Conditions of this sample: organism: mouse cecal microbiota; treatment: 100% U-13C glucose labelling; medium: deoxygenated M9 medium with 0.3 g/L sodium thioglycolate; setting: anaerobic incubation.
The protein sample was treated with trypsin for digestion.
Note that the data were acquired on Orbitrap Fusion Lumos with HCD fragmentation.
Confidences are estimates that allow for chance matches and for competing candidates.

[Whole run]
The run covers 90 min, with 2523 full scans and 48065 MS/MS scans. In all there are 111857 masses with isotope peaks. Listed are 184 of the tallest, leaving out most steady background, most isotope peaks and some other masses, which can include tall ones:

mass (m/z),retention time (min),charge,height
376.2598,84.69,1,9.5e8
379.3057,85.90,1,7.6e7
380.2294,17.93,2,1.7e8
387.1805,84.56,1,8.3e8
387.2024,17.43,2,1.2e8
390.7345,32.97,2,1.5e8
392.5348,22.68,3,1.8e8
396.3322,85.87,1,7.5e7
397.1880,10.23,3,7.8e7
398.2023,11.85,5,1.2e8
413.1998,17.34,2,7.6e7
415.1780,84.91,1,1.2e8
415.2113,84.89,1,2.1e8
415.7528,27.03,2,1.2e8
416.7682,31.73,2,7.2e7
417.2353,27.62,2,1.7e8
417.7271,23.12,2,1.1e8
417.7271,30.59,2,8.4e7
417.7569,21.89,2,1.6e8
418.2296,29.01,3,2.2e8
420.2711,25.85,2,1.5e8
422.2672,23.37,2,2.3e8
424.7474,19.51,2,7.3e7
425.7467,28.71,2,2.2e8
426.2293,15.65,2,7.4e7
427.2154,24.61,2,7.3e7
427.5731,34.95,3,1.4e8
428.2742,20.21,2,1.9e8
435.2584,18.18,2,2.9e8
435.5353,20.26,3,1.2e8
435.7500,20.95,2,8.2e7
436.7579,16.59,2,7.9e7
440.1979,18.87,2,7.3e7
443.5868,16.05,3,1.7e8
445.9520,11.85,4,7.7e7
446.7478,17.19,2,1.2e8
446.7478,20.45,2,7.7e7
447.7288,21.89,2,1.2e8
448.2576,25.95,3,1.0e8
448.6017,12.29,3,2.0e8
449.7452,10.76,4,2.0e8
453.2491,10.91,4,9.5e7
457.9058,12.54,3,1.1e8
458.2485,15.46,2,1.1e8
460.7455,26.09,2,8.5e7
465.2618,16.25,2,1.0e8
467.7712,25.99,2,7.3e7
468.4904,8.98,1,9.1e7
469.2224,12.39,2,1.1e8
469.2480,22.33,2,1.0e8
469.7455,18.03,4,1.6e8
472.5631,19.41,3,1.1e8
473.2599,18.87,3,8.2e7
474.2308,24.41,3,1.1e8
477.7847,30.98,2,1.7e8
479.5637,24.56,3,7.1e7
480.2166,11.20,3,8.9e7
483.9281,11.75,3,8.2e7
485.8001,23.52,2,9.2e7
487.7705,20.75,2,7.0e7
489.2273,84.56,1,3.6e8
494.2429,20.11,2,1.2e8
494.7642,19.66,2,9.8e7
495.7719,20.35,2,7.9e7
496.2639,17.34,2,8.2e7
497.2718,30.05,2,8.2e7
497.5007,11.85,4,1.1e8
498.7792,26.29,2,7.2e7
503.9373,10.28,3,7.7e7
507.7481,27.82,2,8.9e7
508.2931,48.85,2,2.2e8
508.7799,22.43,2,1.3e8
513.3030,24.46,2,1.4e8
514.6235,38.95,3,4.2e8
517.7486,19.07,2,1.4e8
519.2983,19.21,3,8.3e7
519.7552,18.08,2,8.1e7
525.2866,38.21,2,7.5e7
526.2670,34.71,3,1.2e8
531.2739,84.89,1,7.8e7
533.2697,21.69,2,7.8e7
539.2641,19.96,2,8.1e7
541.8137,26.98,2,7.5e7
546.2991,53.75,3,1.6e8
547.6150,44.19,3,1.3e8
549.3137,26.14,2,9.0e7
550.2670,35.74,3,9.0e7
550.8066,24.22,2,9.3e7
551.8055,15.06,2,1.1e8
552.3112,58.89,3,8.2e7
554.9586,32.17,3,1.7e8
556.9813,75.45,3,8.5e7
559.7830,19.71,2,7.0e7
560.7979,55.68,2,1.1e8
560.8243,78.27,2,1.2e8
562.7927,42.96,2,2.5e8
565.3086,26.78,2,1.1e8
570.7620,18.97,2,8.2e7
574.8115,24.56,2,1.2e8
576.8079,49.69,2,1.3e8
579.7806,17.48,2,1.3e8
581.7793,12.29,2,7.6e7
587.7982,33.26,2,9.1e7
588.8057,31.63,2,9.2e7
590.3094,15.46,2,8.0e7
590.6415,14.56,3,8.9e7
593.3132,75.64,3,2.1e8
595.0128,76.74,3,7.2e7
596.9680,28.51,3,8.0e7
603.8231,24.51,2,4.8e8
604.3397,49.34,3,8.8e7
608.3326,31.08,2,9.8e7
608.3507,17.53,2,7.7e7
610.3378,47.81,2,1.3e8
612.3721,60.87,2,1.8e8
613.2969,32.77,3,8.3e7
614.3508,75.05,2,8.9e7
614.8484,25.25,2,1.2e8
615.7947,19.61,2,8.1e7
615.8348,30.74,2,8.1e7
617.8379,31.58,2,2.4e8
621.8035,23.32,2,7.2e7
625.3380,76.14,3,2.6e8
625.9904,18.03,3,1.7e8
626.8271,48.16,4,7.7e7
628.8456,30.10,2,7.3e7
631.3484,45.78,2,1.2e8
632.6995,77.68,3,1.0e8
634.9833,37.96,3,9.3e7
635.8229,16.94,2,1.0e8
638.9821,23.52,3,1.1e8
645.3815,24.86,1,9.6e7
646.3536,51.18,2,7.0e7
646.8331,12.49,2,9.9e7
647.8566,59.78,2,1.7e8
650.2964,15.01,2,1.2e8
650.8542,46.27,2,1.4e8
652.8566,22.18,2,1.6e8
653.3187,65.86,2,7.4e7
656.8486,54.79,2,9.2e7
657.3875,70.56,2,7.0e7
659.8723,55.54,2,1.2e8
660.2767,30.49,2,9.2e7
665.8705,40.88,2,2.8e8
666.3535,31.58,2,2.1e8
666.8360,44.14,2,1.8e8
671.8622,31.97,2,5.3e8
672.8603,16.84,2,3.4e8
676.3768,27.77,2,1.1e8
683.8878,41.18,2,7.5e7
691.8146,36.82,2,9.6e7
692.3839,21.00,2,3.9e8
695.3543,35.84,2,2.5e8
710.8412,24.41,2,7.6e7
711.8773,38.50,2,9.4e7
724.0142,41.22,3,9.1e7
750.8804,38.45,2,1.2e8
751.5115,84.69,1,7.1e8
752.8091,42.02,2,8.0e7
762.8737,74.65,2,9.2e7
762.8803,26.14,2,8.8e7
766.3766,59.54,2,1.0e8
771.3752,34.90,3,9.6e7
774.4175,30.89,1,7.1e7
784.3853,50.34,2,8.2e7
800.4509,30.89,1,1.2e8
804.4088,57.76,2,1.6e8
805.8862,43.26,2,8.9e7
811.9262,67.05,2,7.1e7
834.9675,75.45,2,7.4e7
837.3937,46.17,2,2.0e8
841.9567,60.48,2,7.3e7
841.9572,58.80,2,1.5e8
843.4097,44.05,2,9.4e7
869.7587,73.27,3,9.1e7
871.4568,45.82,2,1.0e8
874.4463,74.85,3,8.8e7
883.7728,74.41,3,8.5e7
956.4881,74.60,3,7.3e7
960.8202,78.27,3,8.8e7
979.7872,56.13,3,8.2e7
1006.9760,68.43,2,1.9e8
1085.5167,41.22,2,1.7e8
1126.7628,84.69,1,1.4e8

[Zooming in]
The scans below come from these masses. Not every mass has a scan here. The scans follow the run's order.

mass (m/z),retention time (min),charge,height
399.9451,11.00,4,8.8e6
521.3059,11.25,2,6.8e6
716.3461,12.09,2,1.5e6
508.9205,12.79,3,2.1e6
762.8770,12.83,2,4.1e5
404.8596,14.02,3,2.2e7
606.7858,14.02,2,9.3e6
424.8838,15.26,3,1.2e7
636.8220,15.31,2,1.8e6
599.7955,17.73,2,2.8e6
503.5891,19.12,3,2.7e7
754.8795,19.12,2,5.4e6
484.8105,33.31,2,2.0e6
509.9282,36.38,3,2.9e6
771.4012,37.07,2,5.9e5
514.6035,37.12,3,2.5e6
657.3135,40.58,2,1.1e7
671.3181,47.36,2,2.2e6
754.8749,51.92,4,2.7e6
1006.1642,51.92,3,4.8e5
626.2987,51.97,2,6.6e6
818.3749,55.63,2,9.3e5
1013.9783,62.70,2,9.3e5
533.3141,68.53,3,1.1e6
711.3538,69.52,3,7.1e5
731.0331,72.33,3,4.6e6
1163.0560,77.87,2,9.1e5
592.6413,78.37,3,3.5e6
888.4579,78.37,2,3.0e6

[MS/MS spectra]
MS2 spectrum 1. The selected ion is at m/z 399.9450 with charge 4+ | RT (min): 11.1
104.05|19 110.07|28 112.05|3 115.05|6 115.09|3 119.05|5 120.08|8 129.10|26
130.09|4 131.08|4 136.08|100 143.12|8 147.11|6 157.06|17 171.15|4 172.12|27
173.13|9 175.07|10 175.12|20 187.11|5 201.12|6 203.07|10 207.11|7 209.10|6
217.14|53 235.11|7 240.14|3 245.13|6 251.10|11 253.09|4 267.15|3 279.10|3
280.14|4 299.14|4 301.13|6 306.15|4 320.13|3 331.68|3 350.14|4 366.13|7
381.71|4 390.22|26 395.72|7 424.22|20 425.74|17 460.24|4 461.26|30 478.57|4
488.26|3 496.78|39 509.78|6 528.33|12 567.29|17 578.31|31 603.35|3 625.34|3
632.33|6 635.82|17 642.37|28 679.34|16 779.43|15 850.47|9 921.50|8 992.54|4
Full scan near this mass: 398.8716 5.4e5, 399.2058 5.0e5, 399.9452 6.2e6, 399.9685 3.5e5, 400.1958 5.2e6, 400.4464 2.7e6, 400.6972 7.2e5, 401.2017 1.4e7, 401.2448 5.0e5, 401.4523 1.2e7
Labelled peaks: 104.05 (immonium M), 110.07 (immonium H), 136.08 (immonium Y), 175.12 (y1), 267.15 (y4²⁺), 299.14 (a2), 331.68 (y5²⁺), 395.72 (y6²⁺), 424.22 (y10³⁺), 460.24 (y7²⁺), 478.57 (y11³⁺), 509.78 (y8²⁺), 567.29 (y9²⁺), 635.82 (y10²⁺)
Putative peptide: YYHDVEKEAMRR (99%)

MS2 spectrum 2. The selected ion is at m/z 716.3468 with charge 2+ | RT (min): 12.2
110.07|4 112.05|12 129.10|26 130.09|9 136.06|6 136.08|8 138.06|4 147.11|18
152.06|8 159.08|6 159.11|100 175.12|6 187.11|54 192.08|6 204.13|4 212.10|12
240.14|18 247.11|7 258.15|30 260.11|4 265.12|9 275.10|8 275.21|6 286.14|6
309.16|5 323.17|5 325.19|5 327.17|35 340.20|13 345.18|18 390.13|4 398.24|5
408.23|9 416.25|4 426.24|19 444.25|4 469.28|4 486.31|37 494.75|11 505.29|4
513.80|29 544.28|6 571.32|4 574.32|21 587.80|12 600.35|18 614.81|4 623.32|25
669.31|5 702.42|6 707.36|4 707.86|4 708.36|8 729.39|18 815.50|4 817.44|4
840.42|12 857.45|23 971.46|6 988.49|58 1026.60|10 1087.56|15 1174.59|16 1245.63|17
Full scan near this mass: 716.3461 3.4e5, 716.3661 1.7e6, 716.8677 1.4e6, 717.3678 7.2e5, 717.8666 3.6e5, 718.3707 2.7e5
Labelled peaks: 110.07 (immonium H), 129.10 (y1-H2O), 130.09 (y1-NH3), 136.08 (immonium Y), 147.11 (y1), 187.11 (y2-NH3), 204.13 (y2), 258.15 (y3-NH3), 345.18 (y4-NH3), 817.44 (y8)
Putative peptide: AYDHQLVDQSAGK (60%); alternatively something unlisted (40%)

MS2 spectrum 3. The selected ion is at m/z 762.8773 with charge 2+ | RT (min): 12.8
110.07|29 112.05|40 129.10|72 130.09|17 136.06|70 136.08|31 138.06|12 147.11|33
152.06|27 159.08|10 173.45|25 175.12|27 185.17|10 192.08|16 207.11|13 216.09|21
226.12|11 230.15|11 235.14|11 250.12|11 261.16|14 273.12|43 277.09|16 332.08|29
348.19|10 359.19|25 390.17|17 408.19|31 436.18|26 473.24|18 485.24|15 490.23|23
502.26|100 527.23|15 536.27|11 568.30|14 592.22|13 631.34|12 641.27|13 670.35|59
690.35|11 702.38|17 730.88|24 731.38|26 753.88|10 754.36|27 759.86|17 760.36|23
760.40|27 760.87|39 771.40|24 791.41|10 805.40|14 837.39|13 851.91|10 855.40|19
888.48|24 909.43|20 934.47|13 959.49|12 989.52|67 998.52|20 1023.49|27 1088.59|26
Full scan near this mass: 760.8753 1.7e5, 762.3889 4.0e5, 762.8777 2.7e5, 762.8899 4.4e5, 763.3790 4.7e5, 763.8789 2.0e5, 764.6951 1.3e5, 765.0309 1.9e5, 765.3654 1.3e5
Labelled peaks: 110.07 (immonium H), 129.10 (y1-H2O), 130.09 (y1-NH3), 147.11 (y1), 226.12 (internal APG), 261.16 (y2), 277.09 (b2), 348.19 (y3), 390.17 (b3), 485.24 (y5-NH3), 502.26 (y5), 527.23 (b4), 568.30 (y11²⁺), 641.27 (b5), 670.35 (y7), 690.35 (b6-CH4SO), 730.88 (precursor-CH4SO²⁺), 731.38 (precursor-CH4SO²⁺ iso1), 753.88 (precursor-H2O²⁺), 754.36 (b6), 771.40 (y8), 791.41 (b7-CH4SO), 837.39 (b7-H2O), 855.40 (b7), 959.49 (b9-CH4SO), 998.52 (y10), 1023.49 (b9)
Putative peptide: M[Oxidation]ELHNLTPAPGSNK (99%)

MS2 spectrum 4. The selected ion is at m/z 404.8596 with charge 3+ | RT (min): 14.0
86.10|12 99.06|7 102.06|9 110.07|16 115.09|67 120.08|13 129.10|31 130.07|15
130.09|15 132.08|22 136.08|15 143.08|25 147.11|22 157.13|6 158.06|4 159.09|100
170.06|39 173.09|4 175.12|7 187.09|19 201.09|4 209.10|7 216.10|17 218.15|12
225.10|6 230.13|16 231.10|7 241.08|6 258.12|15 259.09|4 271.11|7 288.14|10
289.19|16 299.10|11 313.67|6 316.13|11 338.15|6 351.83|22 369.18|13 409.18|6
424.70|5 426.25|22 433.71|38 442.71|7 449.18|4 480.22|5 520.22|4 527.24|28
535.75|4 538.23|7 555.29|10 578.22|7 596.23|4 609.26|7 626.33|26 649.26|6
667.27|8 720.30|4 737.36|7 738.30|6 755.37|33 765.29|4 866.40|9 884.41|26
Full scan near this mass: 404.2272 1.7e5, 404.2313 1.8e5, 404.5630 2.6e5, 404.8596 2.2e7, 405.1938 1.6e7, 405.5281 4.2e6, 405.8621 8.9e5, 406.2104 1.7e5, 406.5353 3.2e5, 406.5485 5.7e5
Labelled peaks: 102.06 (immonium E), 110.07 (immonium H), 115.09 (a2), 129.10 (y1-H2O), 130.09 (y1-NH3), 143.08 (b2), 147.11 (y1), 159.09 (immonium W), 173.09 (internal EA-CO), 201.09 (internal EA), 209.10 (internal HA), 218.15 (y2), 230.13 (internal AW-CO), 231.10 (internal EE-CO), 241.08 (internal EE-H2O), 258.12 (internal AW), 259.09 (internal EE), 288.14 (internal WE-CO), 289.19 (y3), 313.67 (y6²⁺), 316.13 (internal WE), 338.15 (internal AEH), 369.18 (y7-H2O²⁺), 409.18 (internal AEHA), 426.25 (y4), 433.71 (y8-H2O²⁺), 442.71 (y8²⁺), 527.24 (y9-NH3²⁺), 535.75 (y9²⁺), 555.29 (y5), 626.33 (y6), 737.36 (y7-H2O), 755.37 (y7), 866.40 (y8-H2O), 884.41 (y8)
Putative peptide: AAWEEAEHAAK (99%)

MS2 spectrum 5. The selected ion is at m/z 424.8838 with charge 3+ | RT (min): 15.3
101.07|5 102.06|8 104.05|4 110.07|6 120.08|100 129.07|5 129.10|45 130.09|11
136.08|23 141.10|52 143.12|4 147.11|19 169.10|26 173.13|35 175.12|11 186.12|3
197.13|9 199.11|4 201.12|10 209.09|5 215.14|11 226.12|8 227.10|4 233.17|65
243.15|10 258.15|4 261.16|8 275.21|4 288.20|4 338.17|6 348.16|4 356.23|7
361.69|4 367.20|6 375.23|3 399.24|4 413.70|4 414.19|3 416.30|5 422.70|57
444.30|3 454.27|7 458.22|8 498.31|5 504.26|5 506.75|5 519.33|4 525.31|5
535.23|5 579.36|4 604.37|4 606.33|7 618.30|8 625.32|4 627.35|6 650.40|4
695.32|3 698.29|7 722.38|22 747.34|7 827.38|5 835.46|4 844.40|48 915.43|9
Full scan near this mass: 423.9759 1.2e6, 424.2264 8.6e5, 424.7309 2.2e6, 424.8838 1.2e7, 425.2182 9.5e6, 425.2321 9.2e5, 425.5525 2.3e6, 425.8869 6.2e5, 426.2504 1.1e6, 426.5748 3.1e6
Labelled peaks: 102.06 (immonium E), 110.07 (immonium H), 120.08 (immonium F), 129.10 (y1-H2O), 130.09 (y1-NH3), 136.08 (immonium Y), 141.10 (internal PA-CO), 147.11 (y1), 169.10 (internal PA), 199.11 (internal PE-CO), 209.09 (internal PE-H2O), 227.10 (internal PE), 233.17 (a2), 261.16 (b2), 338.17 (y9³⁺), 367.20 (y3), 413.70 (y7-H2O²⁺), 414.19 (y7-NH3²⁺), 422.70 (y7²⁺), 458.22 (y8²⁺), 504.26 (y4), 506.75 (y9²⁺), 535.23 (internal PENHG), 618.30 (y5), 698.29 (internal PENHGY), 747.34 (y6), 827.38 (y7-NH3), 844.40 (y7), 915.43 (y8)
Putative peptide: FLPAPENHGYK (99%)

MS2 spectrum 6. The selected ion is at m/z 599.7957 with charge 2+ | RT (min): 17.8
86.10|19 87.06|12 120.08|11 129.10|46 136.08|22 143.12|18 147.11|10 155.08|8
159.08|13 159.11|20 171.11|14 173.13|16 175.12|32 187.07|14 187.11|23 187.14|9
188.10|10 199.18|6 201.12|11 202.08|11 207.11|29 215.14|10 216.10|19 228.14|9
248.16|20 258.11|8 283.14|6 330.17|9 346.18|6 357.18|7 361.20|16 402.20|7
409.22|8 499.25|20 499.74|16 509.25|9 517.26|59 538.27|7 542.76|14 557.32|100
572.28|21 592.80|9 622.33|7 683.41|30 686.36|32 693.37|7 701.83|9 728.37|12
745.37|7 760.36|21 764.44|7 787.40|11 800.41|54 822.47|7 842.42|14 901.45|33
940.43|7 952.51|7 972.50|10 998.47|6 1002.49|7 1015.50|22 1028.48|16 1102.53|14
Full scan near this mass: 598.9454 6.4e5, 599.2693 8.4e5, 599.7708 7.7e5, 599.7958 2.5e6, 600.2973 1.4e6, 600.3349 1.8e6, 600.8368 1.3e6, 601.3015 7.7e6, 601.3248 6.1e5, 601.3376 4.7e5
Labelled peaks: 87.06 (immonium N), 136.08 (immonium Y), 143.12 (a2), 171.11 (b2), 175.12 (y1), 228.14 (b3), 357.18 (b4), 409.22 (y3), 572.28 (y4), 728.37 (y6), 842.42 (y7), 1028.48 (y9)
Putative peptide: VAGENGVYAYR (99%)

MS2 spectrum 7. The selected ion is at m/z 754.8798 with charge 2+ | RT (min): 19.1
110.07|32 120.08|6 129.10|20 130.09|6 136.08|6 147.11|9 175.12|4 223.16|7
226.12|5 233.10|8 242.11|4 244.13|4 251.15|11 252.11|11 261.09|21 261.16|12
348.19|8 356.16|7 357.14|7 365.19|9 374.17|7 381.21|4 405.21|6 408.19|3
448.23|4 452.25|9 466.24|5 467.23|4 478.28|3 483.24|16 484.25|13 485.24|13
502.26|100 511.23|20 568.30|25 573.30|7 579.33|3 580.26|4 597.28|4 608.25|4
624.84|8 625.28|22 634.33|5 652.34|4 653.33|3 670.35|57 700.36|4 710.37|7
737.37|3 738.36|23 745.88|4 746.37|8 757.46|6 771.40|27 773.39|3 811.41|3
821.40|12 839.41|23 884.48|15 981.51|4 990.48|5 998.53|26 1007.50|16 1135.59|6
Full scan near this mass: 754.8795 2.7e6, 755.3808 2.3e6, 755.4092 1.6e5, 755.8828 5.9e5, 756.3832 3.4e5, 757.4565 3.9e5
Compared with scan 3, this peptide measures about 15.99 Da lighter. The peaks in common include scan 3's y1, y2, y3, y5, y7, y8, y10 and y11²⁺. Shifted by that mass: that scan's b2 to 261.09, b3 to 374.17, b4 to 511.23, b5 to 625.28, b6 to 738.36.
Labelled peaks: 110.07 (immonium H), 129.10 (y1-H2O), 130.09 (y1-NH3), 147.11 (y1), 223.16 (internal LH-CO), 226.12 (internal APG), 233.10 (a2), 242.11 (internal PGS), 244.13 (y2-NH3), 251.15 (internal LH), 252.11 (internal HN), 261.09 (b2), 261.16 (y2), 348.19 (y3), 356.16 (internal PGSN), 365.19 (internal LHN), 374.17 (b3), 405.21 (y4), 466.24 (internal HNLT), 478.28 (internal LHNL), 483.24 (a4), 484.25 (y5-H2O), 485.24 (y5-NH3), 502.26 (y5), 511.23 (b4), 568.30 (y11²⁺), 573.30 (y6), 597.28 (a5), 608.25 (b5-NH3), 624.84 (y12²⁺), 625.28 (b5), 652.34 (y7-H2O), 653.33 (y7-NH3), 670.35 (y7), 710.37 (a6), 738.36 (b6), 745.88 (precursor-H2O²⁺), 746.37 (precursor-NH3²⁺), 771.40 (y8), 811.41 (a7), 821.40 (b7-H2O), 839.41 (b7), 884.48 (y9), 981.51 (y10-NH3), 990.48 (b9-NH3), 998.53 (y10), 1007.50 (b9), 1135.59 (y11)
Putative peptide: MELHNLTPAPGSNK (99%)

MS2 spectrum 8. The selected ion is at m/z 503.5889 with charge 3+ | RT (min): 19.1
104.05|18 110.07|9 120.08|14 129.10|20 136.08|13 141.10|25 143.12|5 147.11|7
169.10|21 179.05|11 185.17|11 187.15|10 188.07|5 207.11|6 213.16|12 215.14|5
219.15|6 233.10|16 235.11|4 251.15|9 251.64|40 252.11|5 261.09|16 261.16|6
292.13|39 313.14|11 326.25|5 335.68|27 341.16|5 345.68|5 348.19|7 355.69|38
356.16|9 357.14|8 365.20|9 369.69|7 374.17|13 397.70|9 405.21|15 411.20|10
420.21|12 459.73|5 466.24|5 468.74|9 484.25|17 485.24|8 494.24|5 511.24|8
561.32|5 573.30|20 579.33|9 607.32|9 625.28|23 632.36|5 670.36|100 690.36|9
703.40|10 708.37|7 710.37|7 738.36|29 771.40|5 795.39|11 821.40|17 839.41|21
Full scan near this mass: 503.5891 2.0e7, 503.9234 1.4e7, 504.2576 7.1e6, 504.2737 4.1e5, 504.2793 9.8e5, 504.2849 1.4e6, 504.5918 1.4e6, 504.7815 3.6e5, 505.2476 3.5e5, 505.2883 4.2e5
The same neutral mass as scan 7, in a different charge state and at about the same time. Recurring here: that scan's b7, y1, y2, y3, y4, y6, y7 and y8.
Labelled peaks: 104.05 (immonium M), 110.07 (immonium H), 129.10 (y1-H2O), 141.10 (internal PA-CO), 147.11 (y1), 169.10 (internal PA), 187.15 (internal LT-CO), 215.14 (internal LT), 233.10 (a2), 251.15 (internal LH), 251.64 (y5²⁺), 252.11 (internal HN), 261.09 (b2), 261.16 (y2), 313.14 (b5²⁺), 335.68 (y7²⁺), 348.19 (y3), 356.16 (internal PGSN), 365.20 (internal LHN), 369.69 (b6²⁺), 405.21 (y4), 411.20 (b7-H2O²⁺), 420.21 (b7²⁺), 459.73 (b8-H2O²⁺), 466.24 (internal HNLT), 468.74 (b8²⁺), 484.25 (y5-H2O), 485.24 (y5-NH3), 494.24 (internal ELHN), 511.24 (b4), 573.30 (y6), 625.28 (b5), 670.36 (y7), 710.37 (a6), 738.36 (b6), 771.40 (y8), 821.40 (b7-H2O), 839.41 (b7)
Putative peptide: MELHNLTPAPGSNK (99%)

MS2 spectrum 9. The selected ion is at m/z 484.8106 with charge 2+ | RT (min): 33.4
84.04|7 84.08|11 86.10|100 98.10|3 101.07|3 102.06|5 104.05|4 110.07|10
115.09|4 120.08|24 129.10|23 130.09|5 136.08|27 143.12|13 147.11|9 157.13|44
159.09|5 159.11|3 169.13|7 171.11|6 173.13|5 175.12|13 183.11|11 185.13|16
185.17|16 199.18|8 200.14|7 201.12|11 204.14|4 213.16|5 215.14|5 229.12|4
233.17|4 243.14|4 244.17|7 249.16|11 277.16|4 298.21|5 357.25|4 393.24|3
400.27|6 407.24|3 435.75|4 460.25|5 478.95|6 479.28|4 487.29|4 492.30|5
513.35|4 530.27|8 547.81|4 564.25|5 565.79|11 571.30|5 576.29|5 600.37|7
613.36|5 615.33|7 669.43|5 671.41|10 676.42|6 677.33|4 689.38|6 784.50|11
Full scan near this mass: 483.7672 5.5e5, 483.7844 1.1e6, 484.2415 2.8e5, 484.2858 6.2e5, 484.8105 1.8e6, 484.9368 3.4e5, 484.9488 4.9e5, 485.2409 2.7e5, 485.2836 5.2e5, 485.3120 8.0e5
Labelled peaks: 84.08 (immonium K-NH3), 86.10 (immonium L/I), 129.10 (y1-H2O), 130.09 (y1-NH3), 147.11 (y1), 157.13 (a2), 185.13 (b2), 244.17 (y2), 298.21 (b3), 487.29 (y5), 600.37 (y6), 671.41 (y7), 784.50 (y8)
Putative peptide: AILALAATPK (99%)

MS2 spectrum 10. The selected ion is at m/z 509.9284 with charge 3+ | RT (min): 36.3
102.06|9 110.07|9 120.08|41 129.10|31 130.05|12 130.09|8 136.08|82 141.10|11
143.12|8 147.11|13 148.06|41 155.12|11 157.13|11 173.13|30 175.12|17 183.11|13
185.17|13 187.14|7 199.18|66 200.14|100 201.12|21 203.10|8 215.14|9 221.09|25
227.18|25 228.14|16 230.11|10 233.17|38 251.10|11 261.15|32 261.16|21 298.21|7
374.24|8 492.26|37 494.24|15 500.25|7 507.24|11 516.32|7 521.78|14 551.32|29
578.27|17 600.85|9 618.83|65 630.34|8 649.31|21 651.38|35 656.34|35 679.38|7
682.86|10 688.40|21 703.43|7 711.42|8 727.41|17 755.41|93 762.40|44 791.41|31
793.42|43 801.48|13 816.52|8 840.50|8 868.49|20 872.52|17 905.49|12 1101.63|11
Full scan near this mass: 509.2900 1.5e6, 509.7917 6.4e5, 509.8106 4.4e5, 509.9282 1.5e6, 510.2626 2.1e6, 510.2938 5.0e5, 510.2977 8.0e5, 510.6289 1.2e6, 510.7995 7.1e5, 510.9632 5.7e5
Labelled peaks: 110.07 (immonium H), 120.08 (immonium F), 136.08 (immonium Y), 175.12 (y1), 221.09 (b2), 298.21 (internal LAL), 494.24 (y4), 521.78 (y10²⁺), 618.83 (y12²⁺), 682.86 (y14²⁺), 905.49 (y9)
Putative peptide: YGAPPHGGLALGFDR (99%)
Apparently also in the isolation window: NITVTQAIADKINK, 3+, precursor 510.29. Ions: 147.11 (y1), 228.14 (b2), 374.24 (y3), 688.40 (y6), 801.48 (y7), 872.52 (y8), 1101.63 (y10)

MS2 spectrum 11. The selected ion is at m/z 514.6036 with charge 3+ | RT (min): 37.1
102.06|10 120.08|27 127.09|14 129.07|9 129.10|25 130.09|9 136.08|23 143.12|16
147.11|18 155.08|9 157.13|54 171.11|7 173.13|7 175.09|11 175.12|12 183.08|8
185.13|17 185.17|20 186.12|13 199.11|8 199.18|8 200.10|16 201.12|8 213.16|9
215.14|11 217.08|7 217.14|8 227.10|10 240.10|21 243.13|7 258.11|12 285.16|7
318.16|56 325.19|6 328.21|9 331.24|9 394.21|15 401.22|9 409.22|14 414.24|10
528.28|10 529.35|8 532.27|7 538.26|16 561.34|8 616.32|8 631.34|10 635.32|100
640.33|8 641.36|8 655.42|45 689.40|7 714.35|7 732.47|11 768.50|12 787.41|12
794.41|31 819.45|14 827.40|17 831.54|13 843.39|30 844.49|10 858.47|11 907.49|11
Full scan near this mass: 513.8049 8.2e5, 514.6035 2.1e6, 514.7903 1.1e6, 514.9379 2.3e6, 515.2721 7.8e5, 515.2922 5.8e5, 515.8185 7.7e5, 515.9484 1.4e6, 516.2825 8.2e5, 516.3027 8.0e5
Labelled peaks: 102.06 (immonium E), 120.08 (immonium F), 175.12 (y1), 186.12 (b2), 199.11 (b4-NH3²⁺), 318.16 (y5²⁺), 394.21 (y7-H2O²⁺), 409.22 (y3), 414.24 (b4), 538.26 (y4), 635.32 (y5), 640.33 (b6), 787.41 (y7-H2O), 794.41 (b8), 907.49 (b9)
Putative peptide: GKDIPEPGIPESFR (99%)

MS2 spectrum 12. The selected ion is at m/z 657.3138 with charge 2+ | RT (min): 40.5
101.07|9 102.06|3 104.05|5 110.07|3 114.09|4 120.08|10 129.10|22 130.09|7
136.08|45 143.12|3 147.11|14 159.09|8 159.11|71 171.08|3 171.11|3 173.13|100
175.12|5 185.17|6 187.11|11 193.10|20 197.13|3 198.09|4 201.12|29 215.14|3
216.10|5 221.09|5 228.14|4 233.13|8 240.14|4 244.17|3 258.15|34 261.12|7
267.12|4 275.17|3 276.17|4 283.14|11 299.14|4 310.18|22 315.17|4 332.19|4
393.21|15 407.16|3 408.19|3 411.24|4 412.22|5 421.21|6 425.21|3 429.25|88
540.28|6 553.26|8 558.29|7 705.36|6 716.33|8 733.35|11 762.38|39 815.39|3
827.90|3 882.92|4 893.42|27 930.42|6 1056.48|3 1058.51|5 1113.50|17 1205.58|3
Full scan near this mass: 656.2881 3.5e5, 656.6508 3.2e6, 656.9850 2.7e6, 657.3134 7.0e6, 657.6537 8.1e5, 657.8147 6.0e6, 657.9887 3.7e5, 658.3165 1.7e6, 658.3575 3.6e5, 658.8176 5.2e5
Labelled peaks: 101.07 (immonium Q), 102.06 (immonium E), 104.05 (immonium M), 120.08 (immonium F), 129.10 (y1-H2O), 130.09 (y1-NH3), 136.08 (immonium Y), 143.12 (internal LG-CO), 147.11 (y1), 171.11 (internal LG), 173.13 (a2), 193.10 (internal GY-CO), 201.12 (b2), 221.09 (internal GY), 240.14 (b3-H2O), 258.15 (b3), 275.17 (y2), 283.14 (internal PGQ), 315.17 (y3-NH3), 332.19 (y3), 393.21 (a4), 411.24 (y4-H2O), 412.22 (y4-NH3), 421.21 (b4), 429.25 (y4), 540.28 (y5-H2O), 558.29 (y5), 705.36 (y6), 762.38 (y7), 893.42 (y8), 1056.48 (y9), 1113.50 (y10)
Putative peptide: SLGYMGFEPGQK (99%)

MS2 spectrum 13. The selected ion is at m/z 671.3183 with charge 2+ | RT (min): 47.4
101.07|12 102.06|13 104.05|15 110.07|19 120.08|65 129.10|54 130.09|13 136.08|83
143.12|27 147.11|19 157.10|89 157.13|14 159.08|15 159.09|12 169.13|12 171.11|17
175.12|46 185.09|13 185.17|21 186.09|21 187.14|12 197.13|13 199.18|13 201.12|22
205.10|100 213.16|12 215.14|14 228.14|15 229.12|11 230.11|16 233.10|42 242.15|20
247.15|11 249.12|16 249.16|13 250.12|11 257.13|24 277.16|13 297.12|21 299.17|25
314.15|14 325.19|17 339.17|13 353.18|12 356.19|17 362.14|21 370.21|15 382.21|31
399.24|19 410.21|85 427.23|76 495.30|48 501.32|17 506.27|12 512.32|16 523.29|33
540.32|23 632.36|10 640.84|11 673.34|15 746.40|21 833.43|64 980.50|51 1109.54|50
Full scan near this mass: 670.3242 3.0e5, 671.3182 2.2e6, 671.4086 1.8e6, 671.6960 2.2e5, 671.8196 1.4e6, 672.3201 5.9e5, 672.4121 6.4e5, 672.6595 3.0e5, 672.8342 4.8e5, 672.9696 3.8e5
Labelled peaks: 102.06 (immonium E), 104.05 (immonium M), 120.08 (immonium F), 175.12 (y1), 205.10 (a2), 233.10 (b2), 362.14 (b3), 501.32 (y4), 632.36 (y5), 746.40 (y6), 833.43 (y7), 980.50 (y8), 1109.54 (y9)
Putative peptide: TMEFSNMNLVR (99%)

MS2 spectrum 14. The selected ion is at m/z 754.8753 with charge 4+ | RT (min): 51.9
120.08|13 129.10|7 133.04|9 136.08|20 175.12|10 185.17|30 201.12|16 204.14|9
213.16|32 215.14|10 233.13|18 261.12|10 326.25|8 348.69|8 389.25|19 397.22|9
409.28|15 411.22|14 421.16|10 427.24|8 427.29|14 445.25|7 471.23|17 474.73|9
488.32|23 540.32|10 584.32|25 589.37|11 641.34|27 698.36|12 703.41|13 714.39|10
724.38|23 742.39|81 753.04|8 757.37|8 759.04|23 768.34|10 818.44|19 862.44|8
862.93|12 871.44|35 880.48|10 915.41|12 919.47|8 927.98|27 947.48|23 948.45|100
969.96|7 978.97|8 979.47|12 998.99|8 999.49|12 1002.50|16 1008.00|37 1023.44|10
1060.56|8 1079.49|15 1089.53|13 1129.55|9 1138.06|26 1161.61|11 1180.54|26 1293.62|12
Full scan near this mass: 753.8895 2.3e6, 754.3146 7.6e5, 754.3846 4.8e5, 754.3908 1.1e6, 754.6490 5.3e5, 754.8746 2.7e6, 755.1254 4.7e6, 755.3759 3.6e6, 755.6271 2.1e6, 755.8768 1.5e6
Labelled peaks: 133.04 (immonium C(cam)), 136.08 (immonium Y), 175.12 (y1), 201.12 (internal TV), 215.14 (internal IT), 233.13 (internal PY-CO), 261.12 (internal PY), 389.25 (y3), 411.22 (b8-H2O²⁺), 421.16 (internal PYC[Carbamidomethyl]), 471.23 (b4), 488.32 (y4), 584.32 (b5), 589.37 (y5), 641.34 (b6), 703.41 (y6), 724.38 (b7-H2O), 742.39 (b7), 759.04 (y19³⁺), 818.44 (y7), 862.44 (y15-H2O²⁺), 862.93 (y15-NH3²⁺), 871.44 (y15²⁺), 919.47 (y16-NH3²⁺), 927.98 (y16²⁺), 947.48 (y8), 969.96 (b17-H2O²⁺), 978.97 (b17²⁺), 979.47 (b17²⁺ iso1), 998.99 (y17-H2O²⁺), 999.49 (y17-NH3²⁺), 1002.50 (b9), 1008.00 (y17²⁺), 1060.56 (y9), 1089.53 (y18²⁺), 1129.55 (y19-NH3²⁺), 1138.06 (y19²⁺), 1161.61 (y10)
Putative peptide: RQDAIGTPYC[Carbamidomethyl]ITVDHQTLEDNTVTLR (99%)
Apparently also in the isolation window: VIITMPETMSVER, 2+, precursor 753.39. Ions: 213.16 (b2), 326.25 (b3), 427.29 (b4), 948.45 (y8), 1079.49 (y9), 1180.54 (y10), 1293.62 (y11)

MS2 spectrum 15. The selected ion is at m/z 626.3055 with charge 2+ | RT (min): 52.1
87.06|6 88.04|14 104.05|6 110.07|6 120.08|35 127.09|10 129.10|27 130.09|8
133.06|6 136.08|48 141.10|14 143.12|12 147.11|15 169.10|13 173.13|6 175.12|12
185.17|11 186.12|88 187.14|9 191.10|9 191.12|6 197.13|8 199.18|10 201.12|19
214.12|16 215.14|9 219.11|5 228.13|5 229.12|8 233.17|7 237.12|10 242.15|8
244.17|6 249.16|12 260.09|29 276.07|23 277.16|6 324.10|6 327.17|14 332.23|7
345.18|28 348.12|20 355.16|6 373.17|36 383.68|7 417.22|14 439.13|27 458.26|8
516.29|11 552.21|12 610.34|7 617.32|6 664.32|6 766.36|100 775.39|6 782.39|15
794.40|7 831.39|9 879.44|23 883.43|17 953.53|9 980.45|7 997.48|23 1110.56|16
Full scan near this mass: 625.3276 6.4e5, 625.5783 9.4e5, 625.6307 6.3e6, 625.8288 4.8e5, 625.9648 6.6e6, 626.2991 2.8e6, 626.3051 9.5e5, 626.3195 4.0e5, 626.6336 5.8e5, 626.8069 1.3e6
Labelled peaks: 88.04 (immonium D), 104.05 (immonium M), 120.08 (immonium F), 175.12 (y1), 260.09 (b3), 345.18 (a4), 355.16 (b4-H2O), 373.17 (b4), 383.68 (y6²⁺), 766.36 (y6), 879.44 (y7)
Putative peptide: SDGIIPMSEFR (90%)
Apparently also in the isolation window: NVDC[Carbamidomethyl]YIINTGDFMGKK, 3+, precursor 625.63. Ions: 147.11 (y1), 214.12 (b2), 332.23 (y3), 610.34 (y5), 782.39 (y7), 883.43 (y8), 997.48 (y9), 1110.56 (y10)

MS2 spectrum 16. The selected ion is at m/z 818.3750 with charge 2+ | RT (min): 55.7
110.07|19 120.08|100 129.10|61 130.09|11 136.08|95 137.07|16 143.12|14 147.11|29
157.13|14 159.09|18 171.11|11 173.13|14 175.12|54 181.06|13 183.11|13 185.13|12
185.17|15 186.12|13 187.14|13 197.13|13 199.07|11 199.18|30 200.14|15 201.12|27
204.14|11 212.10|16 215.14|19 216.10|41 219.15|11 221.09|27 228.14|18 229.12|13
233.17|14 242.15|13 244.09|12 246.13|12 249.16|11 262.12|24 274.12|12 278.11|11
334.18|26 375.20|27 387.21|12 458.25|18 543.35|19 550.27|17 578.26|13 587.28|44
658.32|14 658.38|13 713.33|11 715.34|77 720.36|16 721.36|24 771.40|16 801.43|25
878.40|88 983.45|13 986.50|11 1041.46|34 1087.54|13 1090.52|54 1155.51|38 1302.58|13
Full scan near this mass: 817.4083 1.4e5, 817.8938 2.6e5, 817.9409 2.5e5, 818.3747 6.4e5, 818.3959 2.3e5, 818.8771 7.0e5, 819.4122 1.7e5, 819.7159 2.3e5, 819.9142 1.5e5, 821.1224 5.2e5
Labelled peaks: 120.08 (immonium F), 136.08 (immonium Y), 143.12 (internal GL-CO), 171.11 (internal GL), 175.12 (y1), 221.09 (b2), 262.12 (internal FN), 278.11 (internal NY), 334.18 (b3), 375.20 (y3), 578.26 (y10²⁺), 587.28 (y5), 658.32 (y6), 715.34 (y7), 878.40 (y8), 1041.46 (y9), 1155.51 (y10), 1302.58 (y11)
Putative peptide: YGLFNYYGAPDAER (99%)

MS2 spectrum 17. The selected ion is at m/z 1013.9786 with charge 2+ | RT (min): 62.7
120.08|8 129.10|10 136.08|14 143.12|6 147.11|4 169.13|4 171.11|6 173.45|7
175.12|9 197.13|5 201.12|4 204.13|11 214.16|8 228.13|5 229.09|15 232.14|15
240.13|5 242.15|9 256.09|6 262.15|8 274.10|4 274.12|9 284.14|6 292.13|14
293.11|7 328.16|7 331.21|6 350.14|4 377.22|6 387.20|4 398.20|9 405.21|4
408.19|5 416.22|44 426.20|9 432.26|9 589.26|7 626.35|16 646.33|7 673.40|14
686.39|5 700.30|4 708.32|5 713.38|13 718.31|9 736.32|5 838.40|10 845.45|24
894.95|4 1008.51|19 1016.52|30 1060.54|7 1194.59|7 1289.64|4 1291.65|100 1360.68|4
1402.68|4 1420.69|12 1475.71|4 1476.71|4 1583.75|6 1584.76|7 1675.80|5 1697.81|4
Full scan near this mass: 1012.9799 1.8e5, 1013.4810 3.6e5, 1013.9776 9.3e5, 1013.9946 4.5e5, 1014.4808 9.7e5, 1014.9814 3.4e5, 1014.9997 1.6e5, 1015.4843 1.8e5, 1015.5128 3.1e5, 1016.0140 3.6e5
Labelled peaks: 136.08 (immonium Y), 143.12 (a2), 171.11 (b2), 175.12 (y1), 201.12 (internal TV), 214.16 (internal QL-CO), 228.13 (b3), 232.14 (y2), 242.15 (internal QL), 256.09 (internal GSE-H2O), 274.10 (internal GSE), 284.14 (internal PW), 293.11 (internal EY), 331.21 (y3), 426.20 (b5-H2O), 432.26 (y4), 589.26 (b6-H2O), 646.33 (y11²⁺), 673.40 (y6), 708.32 (a7), 718.31 (b7-H2O), 736.32 (b7), 845.45 (y8), 1008.51 (y9), 1194.59 (y10), 1291.65 (y11), 1402.68 (y12-H2O), 1420.69 (y12), 1583.75 (y13), 1584.76 (y13 iso1)
Putative peptide: GLGSEYEPWYGDQLTVGR (99%)

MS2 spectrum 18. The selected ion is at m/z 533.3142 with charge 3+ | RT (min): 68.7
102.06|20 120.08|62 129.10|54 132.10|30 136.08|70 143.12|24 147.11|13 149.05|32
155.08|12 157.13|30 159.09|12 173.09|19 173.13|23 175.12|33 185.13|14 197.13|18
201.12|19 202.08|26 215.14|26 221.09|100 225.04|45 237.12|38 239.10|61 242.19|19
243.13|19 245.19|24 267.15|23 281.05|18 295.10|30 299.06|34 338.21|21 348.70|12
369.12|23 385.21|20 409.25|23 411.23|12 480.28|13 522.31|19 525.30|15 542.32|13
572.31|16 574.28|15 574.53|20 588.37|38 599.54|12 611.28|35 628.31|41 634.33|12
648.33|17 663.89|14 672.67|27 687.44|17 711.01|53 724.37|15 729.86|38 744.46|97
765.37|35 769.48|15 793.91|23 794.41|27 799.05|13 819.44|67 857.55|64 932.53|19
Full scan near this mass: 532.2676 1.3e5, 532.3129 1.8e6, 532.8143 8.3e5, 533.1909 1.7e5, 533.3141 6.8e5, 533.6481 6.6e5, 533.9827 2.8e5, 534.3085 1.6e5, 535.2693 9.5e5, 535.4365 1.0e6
Labelled peaks: 129.10 (y1-H2O), 147.11 (y1), 201.12 (y2-NH3), 202.08 (b2), 588.37 (y6), 611.28 (b7-NH3), 628.31 (b7), 687.44 (y7), 724.37 (b8-NH3), 744.46 (y8), 857.55 (y9)
Putative peptide: SNLGANAILGVSLAVAK (90%)

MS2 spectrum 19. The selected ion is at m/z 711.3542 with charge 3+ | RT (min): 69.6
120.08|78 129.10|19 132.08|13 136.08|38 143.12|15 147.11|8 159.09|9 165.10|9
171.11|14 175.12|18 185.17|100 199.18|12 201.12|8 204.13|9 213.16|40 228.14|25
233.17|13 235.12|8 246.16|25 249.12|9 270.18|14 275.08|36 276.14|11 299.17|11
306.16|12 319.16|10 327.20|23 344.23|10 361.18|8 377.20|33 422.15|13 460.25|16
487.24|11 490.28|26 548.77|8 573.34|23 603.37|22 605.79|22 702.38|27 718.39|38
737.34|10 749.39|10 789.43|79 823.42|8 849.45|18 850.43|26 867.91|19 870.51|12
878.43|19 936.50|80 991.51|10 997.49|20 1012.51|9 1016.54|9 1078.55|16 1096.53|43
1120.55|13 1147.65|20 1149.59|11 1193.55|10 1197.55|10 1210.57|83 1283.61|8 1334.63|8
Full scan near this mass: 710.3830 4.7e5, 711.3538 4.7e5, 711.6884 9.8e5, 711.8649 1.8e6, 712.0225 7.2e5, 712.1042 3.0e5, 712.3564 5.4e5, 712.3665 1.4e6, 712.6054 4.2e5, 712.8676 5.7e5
Labelled peaks: 120.08 (immonium F), 136.08 (immonium Y), 175.12 (y1), 228.14 (b2), 246.16 (y2), 299.17 (b3), 361.18 (y3), 460.25 (y4), 573.34 (y5), 702.38 (y6), 849.45 (y7), 867.91 (y14²⁺), 991.51 (b9), 1012.51 (y8), 1120.55 (b10), 1283.61 (b11)
Putative peptide: INAVPHMEVEYFEIVDAR (99%)
Apparently also in the isolation window: VINC[Carbamidomethyl]FADIIAMR, 2+, precursor 711.87. Ions: 213.16 (b2), 306.16 (y2), 327.20 (b3), 377.20 (y3), 487.24 (b4), 490.28 (y4), 603.37 (y5), 718.39 (y6), 789.43 (y7), 936.50 (y8), 1096.53 (y9), 1210.57 (y10)

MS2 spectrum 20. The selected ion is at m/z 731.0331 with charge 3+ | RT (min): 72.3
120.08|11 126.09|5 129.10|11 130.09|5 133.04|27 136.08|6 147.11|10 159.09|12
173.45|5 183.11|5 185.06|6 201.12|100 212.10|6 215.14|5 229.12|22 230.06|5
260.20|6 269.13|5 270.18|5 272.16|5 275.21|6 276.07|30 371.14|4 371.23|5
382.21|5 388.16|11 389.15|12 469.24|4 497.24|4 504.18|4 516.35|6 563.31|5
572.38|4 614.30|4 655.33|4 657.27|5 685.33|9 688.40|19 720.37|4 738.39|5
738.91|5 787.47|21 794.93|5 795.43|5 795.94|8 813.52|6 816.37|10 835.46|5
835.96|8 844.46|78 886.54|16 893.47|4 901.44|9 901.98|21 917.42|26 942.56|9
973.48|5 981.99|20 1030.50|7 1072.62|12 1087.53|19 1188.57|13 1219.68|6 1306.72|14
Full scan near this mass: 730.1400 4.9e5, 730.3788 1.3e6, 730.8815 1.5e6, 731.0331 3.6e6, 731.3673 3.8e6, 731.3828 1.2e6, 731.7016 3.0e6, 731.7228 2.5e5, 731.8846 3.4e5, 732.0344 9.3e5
Labelled peaks: 120.08 (immonium F), 129.10 (y1-H2O), 130.09 (y1-NH3), 133.04 (immonium C(cam)), 147.11 (y1), 159.09 (immonium W), 201.12 (a2), 212.10 (internal PN), 229.12 (b2), 269.13 (internal PNG), 275.21 (y2), 276.07 (internal C[Carbamidomethyl]D), 371.14 (b3-H2O), 382.21 (internal PNGL), 389.15 (b3), 469.24 (internal PNGLS), 504.18 (b4), 516.35 (y4), 688.40 (y6), 787.47 (y7), 795.94 (y14²⁺), 835.46 (y15-H2O²⁺), 835.96 (y15-NH3²⁺), 844.46 (y15²⁺), 886.54 (y8), 893.47 (y16-NH3²⁺), 901.98 (y16²⁺), 973.48 (y17-NH3²⁺), 981.99 (y17²⁺), 1072.62 (y9), 1219.68 (y10), 1306.72 (y11)
Putative peptide: DLC[Carbamidomethyl]DPNGLSFWVVGDQIKK (99%)

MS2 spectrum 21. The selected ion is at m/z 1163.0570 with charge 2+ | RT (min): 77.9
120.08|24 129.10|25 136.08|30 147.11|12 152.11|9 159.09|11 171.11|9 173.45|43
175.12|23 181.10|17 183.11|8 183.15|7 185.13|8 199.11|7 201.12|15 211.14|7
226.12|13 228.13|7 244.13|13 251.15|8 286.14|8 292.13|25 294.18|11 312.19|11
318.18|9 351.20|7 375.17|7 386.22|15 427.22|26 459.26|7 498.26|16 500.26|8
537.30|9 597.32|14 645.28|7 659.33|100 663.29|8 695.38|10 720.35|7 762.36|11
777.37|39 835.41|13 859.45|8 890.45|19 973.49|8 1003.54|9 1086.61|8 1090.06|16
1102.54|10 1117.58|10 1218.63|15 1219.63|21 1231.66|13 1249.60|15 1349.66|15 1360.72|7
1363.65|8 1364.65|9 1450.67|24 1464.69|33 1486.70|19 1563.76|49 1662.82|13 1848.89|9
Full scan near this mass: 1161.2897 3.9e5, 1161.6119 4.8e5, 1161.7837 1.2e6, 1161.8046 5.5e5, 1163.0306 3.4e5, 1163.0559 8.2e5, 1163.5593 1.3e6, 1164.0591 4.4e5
Labelled peaks: 120.08 (immonium F), 159.09 (immonium W), 175.12 (y1), 292.13 (b3), 645.28 (b6-H2O), 659.33 (y6), 663.29 (b6), 762.36 (b7), 859.45 (y8), 973.49 (y9), 1102.54 (y10), 1249.60 (y11), 1363.65 (y12), 1364.65 (y12 iso1), 1450.67 (y13), 1563.76 (y14), 1662.82 (y15), 1848.89 (y16)
Putative peptide: SGFGQWVLSNFENSIPAC[Carbamidomethyl]GVR (99%)

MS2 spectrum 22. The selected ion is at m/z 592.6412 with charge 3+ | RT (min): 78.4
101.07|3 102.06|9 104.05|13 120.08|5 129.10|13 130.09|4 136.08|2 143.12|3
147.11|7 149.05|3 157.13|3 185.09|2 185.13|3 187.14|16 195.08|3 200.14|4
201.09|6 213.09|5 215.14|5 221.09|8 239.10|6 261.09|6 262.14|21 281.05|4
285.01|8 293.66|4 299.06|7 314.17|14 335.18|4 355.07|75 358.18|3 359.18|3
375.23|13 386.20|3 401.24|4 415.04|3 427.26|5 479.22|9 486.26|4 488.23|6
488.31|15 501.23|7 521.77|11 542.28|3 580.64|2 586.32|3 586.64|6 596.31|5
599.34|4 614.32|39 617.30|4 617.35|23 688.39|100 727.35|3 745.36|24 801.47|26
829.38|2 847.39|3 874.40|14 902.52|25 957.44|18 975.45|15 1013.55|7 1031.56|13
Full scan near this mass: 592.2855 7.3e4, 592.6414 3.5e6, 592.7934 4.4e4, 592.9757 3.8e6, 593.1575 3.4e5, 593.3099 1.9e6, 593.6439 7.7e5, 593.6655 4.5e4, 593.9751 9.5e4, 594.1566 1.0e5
Labelled peaks: 101.07 (a2), 102.06 (immonium E), 104.05 (immonium M), 120.08 (b3-H2O²⁺), 129.10 (y1-H2O), 130.09 (y1-NH3), 147.11 (y1), 157.13 (internal IA-CO), 185.09 (b4-NH3²⁺), 185.13 (internal IA), 187.14 (internal TI-CO), 200.14 (internal AK), 201.09 (internal AE), 215.14 (internal TI), 261.09 (internal ME), 262.14 (y2), 314.17 (internal IAE), 375.23 (y3), 386.20 (b4), 401.24 (y7²⁺), 427.26 (internal IAEL), 479.22 (b9-H2O²⁺), 486.26 (internal KEDL), 488.23 (b9²⁺), 488.31 (y4), 501.23 (b5), 586.32 (a6), 586.64 (precursor-H2O³⁺), 596.31 (b6-H2O), 599.34 (y5-H2O), 614.32 (b6), 617.35 (y5), 688.39 (y6), 727.35 (b7-H2O), 745.36 (b7), 801.47 (y7), 874.40 (b8), 902.52 (y8), 957.44 (b9-H2O), 975.45 (b9), 1013.55 (y9-H2O), 1031.56 (y9)
Putative peptide: GAKEDLMETIAELIDK (99%)

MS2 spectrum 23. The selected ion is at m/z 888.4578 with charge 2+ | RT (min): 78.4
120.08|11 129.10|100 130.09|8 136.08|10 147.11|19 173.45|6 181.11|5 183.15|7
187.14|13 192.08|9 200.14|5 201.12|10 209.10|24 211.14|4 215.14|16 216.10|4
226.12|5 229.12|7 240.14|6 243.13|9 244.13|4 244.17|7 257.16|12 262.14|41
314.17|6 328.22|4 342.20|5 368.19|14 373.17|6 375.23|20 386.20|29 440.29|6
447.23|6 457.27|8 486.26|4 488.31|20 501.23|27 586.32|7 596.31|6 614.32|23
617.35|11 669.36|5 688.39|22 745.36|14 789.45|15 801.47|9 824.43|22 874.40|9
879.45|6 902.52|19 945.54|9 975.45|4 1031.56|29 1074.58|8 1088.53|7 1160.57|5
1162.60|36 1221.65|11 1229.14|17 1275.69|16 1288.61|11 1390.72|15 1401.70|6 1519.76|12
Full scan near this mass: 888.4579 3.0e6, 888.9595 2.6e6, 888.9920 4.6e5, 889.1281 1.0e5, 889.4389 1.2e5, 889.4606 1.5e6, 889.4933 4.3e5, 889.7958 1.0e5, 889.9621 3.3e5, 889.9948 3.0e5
The same neutral mass as scan 22, in a different charge state and at about the same time. Recurring here: scan 22's y2, y3, y4, y5, y6, y7, y8 and y9.
Labelled peaks: 129.10 (y1-H2O), 130.09 (y1-NH3), 147.11 (y1), 200.14 (internal AK), 201.12 (internal DL-CO), 229.12 (internal DL), 240.14 (b3-NH3), 243.13 (internal EL), 244.13 (y2-H2O), 257.16 (b3), 262.14 (y2), 314.17 (internal IAE), 342.20 (internal LID), 368.19 (b4-H2O), 373.17 (internal KED), 375.23 (y3), 386.20 (b4), 486.26 (internal KEDL), 488.31 (y4), 501.23 (b5), 586.32 (a6), 596.31 (b6-H2O), 614.32 (b6), 617.35 (y5), 688.39 (y6), 745.36 (b7), 801.47 (y7), 824.43 (y14²⁺), 874.40 (b8), 879.45 (precursor-H2O²⁺), 902.52 (y8), 975.45 (b9), 1031.56 (y9), 1088.53 (b10), 1162.60 (y10), 1275.69 (y11), 1288.61 (b12), 1390.72 (y12), 1401.70 (b13), 1519.76 (y13)
Putative peptide: GAKEDLMETIAELIDK (99%)
Apparently also in the isolation window: TLLEVFEGVPTFSLPK, 2+, precursor 888.99. Ions: 215.14 (b2), 244.17 (y2), 328.22 (b3), 457.27 (b4), 789.45 (y7), 945.54 (y9), 1074.58 (y10), 1221.65 (y11)

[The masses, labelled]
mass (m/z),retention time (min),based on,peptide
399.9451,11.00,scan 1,YYHDVEKEAMRR
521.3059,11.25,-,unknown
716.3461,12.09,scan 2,AYDHQLVDQSAGK (uncertain)
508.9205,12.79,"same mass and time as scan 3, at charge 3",M[Oxidation]ELHNLTPAPGSNK
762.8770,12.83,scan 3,M[Oxidation]ELHNLTPAPGSNK
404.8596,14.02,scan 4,AAWEEAEHAAK
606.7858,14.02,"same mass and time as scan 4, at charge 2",AAWEEAEHAAK
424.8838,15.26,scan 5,FLPAPENHGYK
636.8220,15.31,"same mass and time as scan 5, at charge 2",FLPAPENHGYK
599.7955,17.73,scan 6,VAGENGVYAYR
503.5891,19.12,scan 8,MELHNLTPAPGSNK
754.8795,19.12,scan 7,MELHNLTPAPGSNK
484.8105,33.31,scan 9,AILALAATPK
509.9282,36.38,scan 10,YGAPPHGGLALGFDR
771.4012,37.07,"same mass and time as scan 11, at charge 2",GKDIPEPGIPESFR
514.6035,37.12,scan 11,GKDIPEPGIPESFR
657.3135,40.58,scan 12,SLGYMGFEPGQK
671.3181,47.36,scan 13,TMEFSNMNLVR
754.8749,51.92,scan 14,RQDAIGTPYC[Carbamidomethyl]ITVDHQTLEDNTVTLR
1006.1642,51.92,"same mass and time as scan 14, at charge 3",RQDAIGTPYC[Carbamidomethyl]ITVDHQTLEDNTVTLR
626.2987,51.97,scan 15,SDGIIPMSEFR
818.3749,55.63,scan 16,YGLFNYYGAPDAER
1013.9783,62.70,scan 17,GLGSEYEPWYGDQLTVGR
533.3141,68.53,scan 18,SNLGANAILGVSLAVAK
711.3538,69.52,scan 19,INAVPHMEVEYFEIVDAR
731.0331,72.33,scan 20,DLC[Carbamidomethyl]DPNGLSFWVVGDQIKK
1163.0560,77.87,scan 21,SGFGQWVLSNFENSIPAC[Carbamidomethyl]GVR
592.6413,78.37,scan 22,GAKEDLMETIAELIDK
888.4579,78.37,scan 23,GAKEDLMETIAELIDK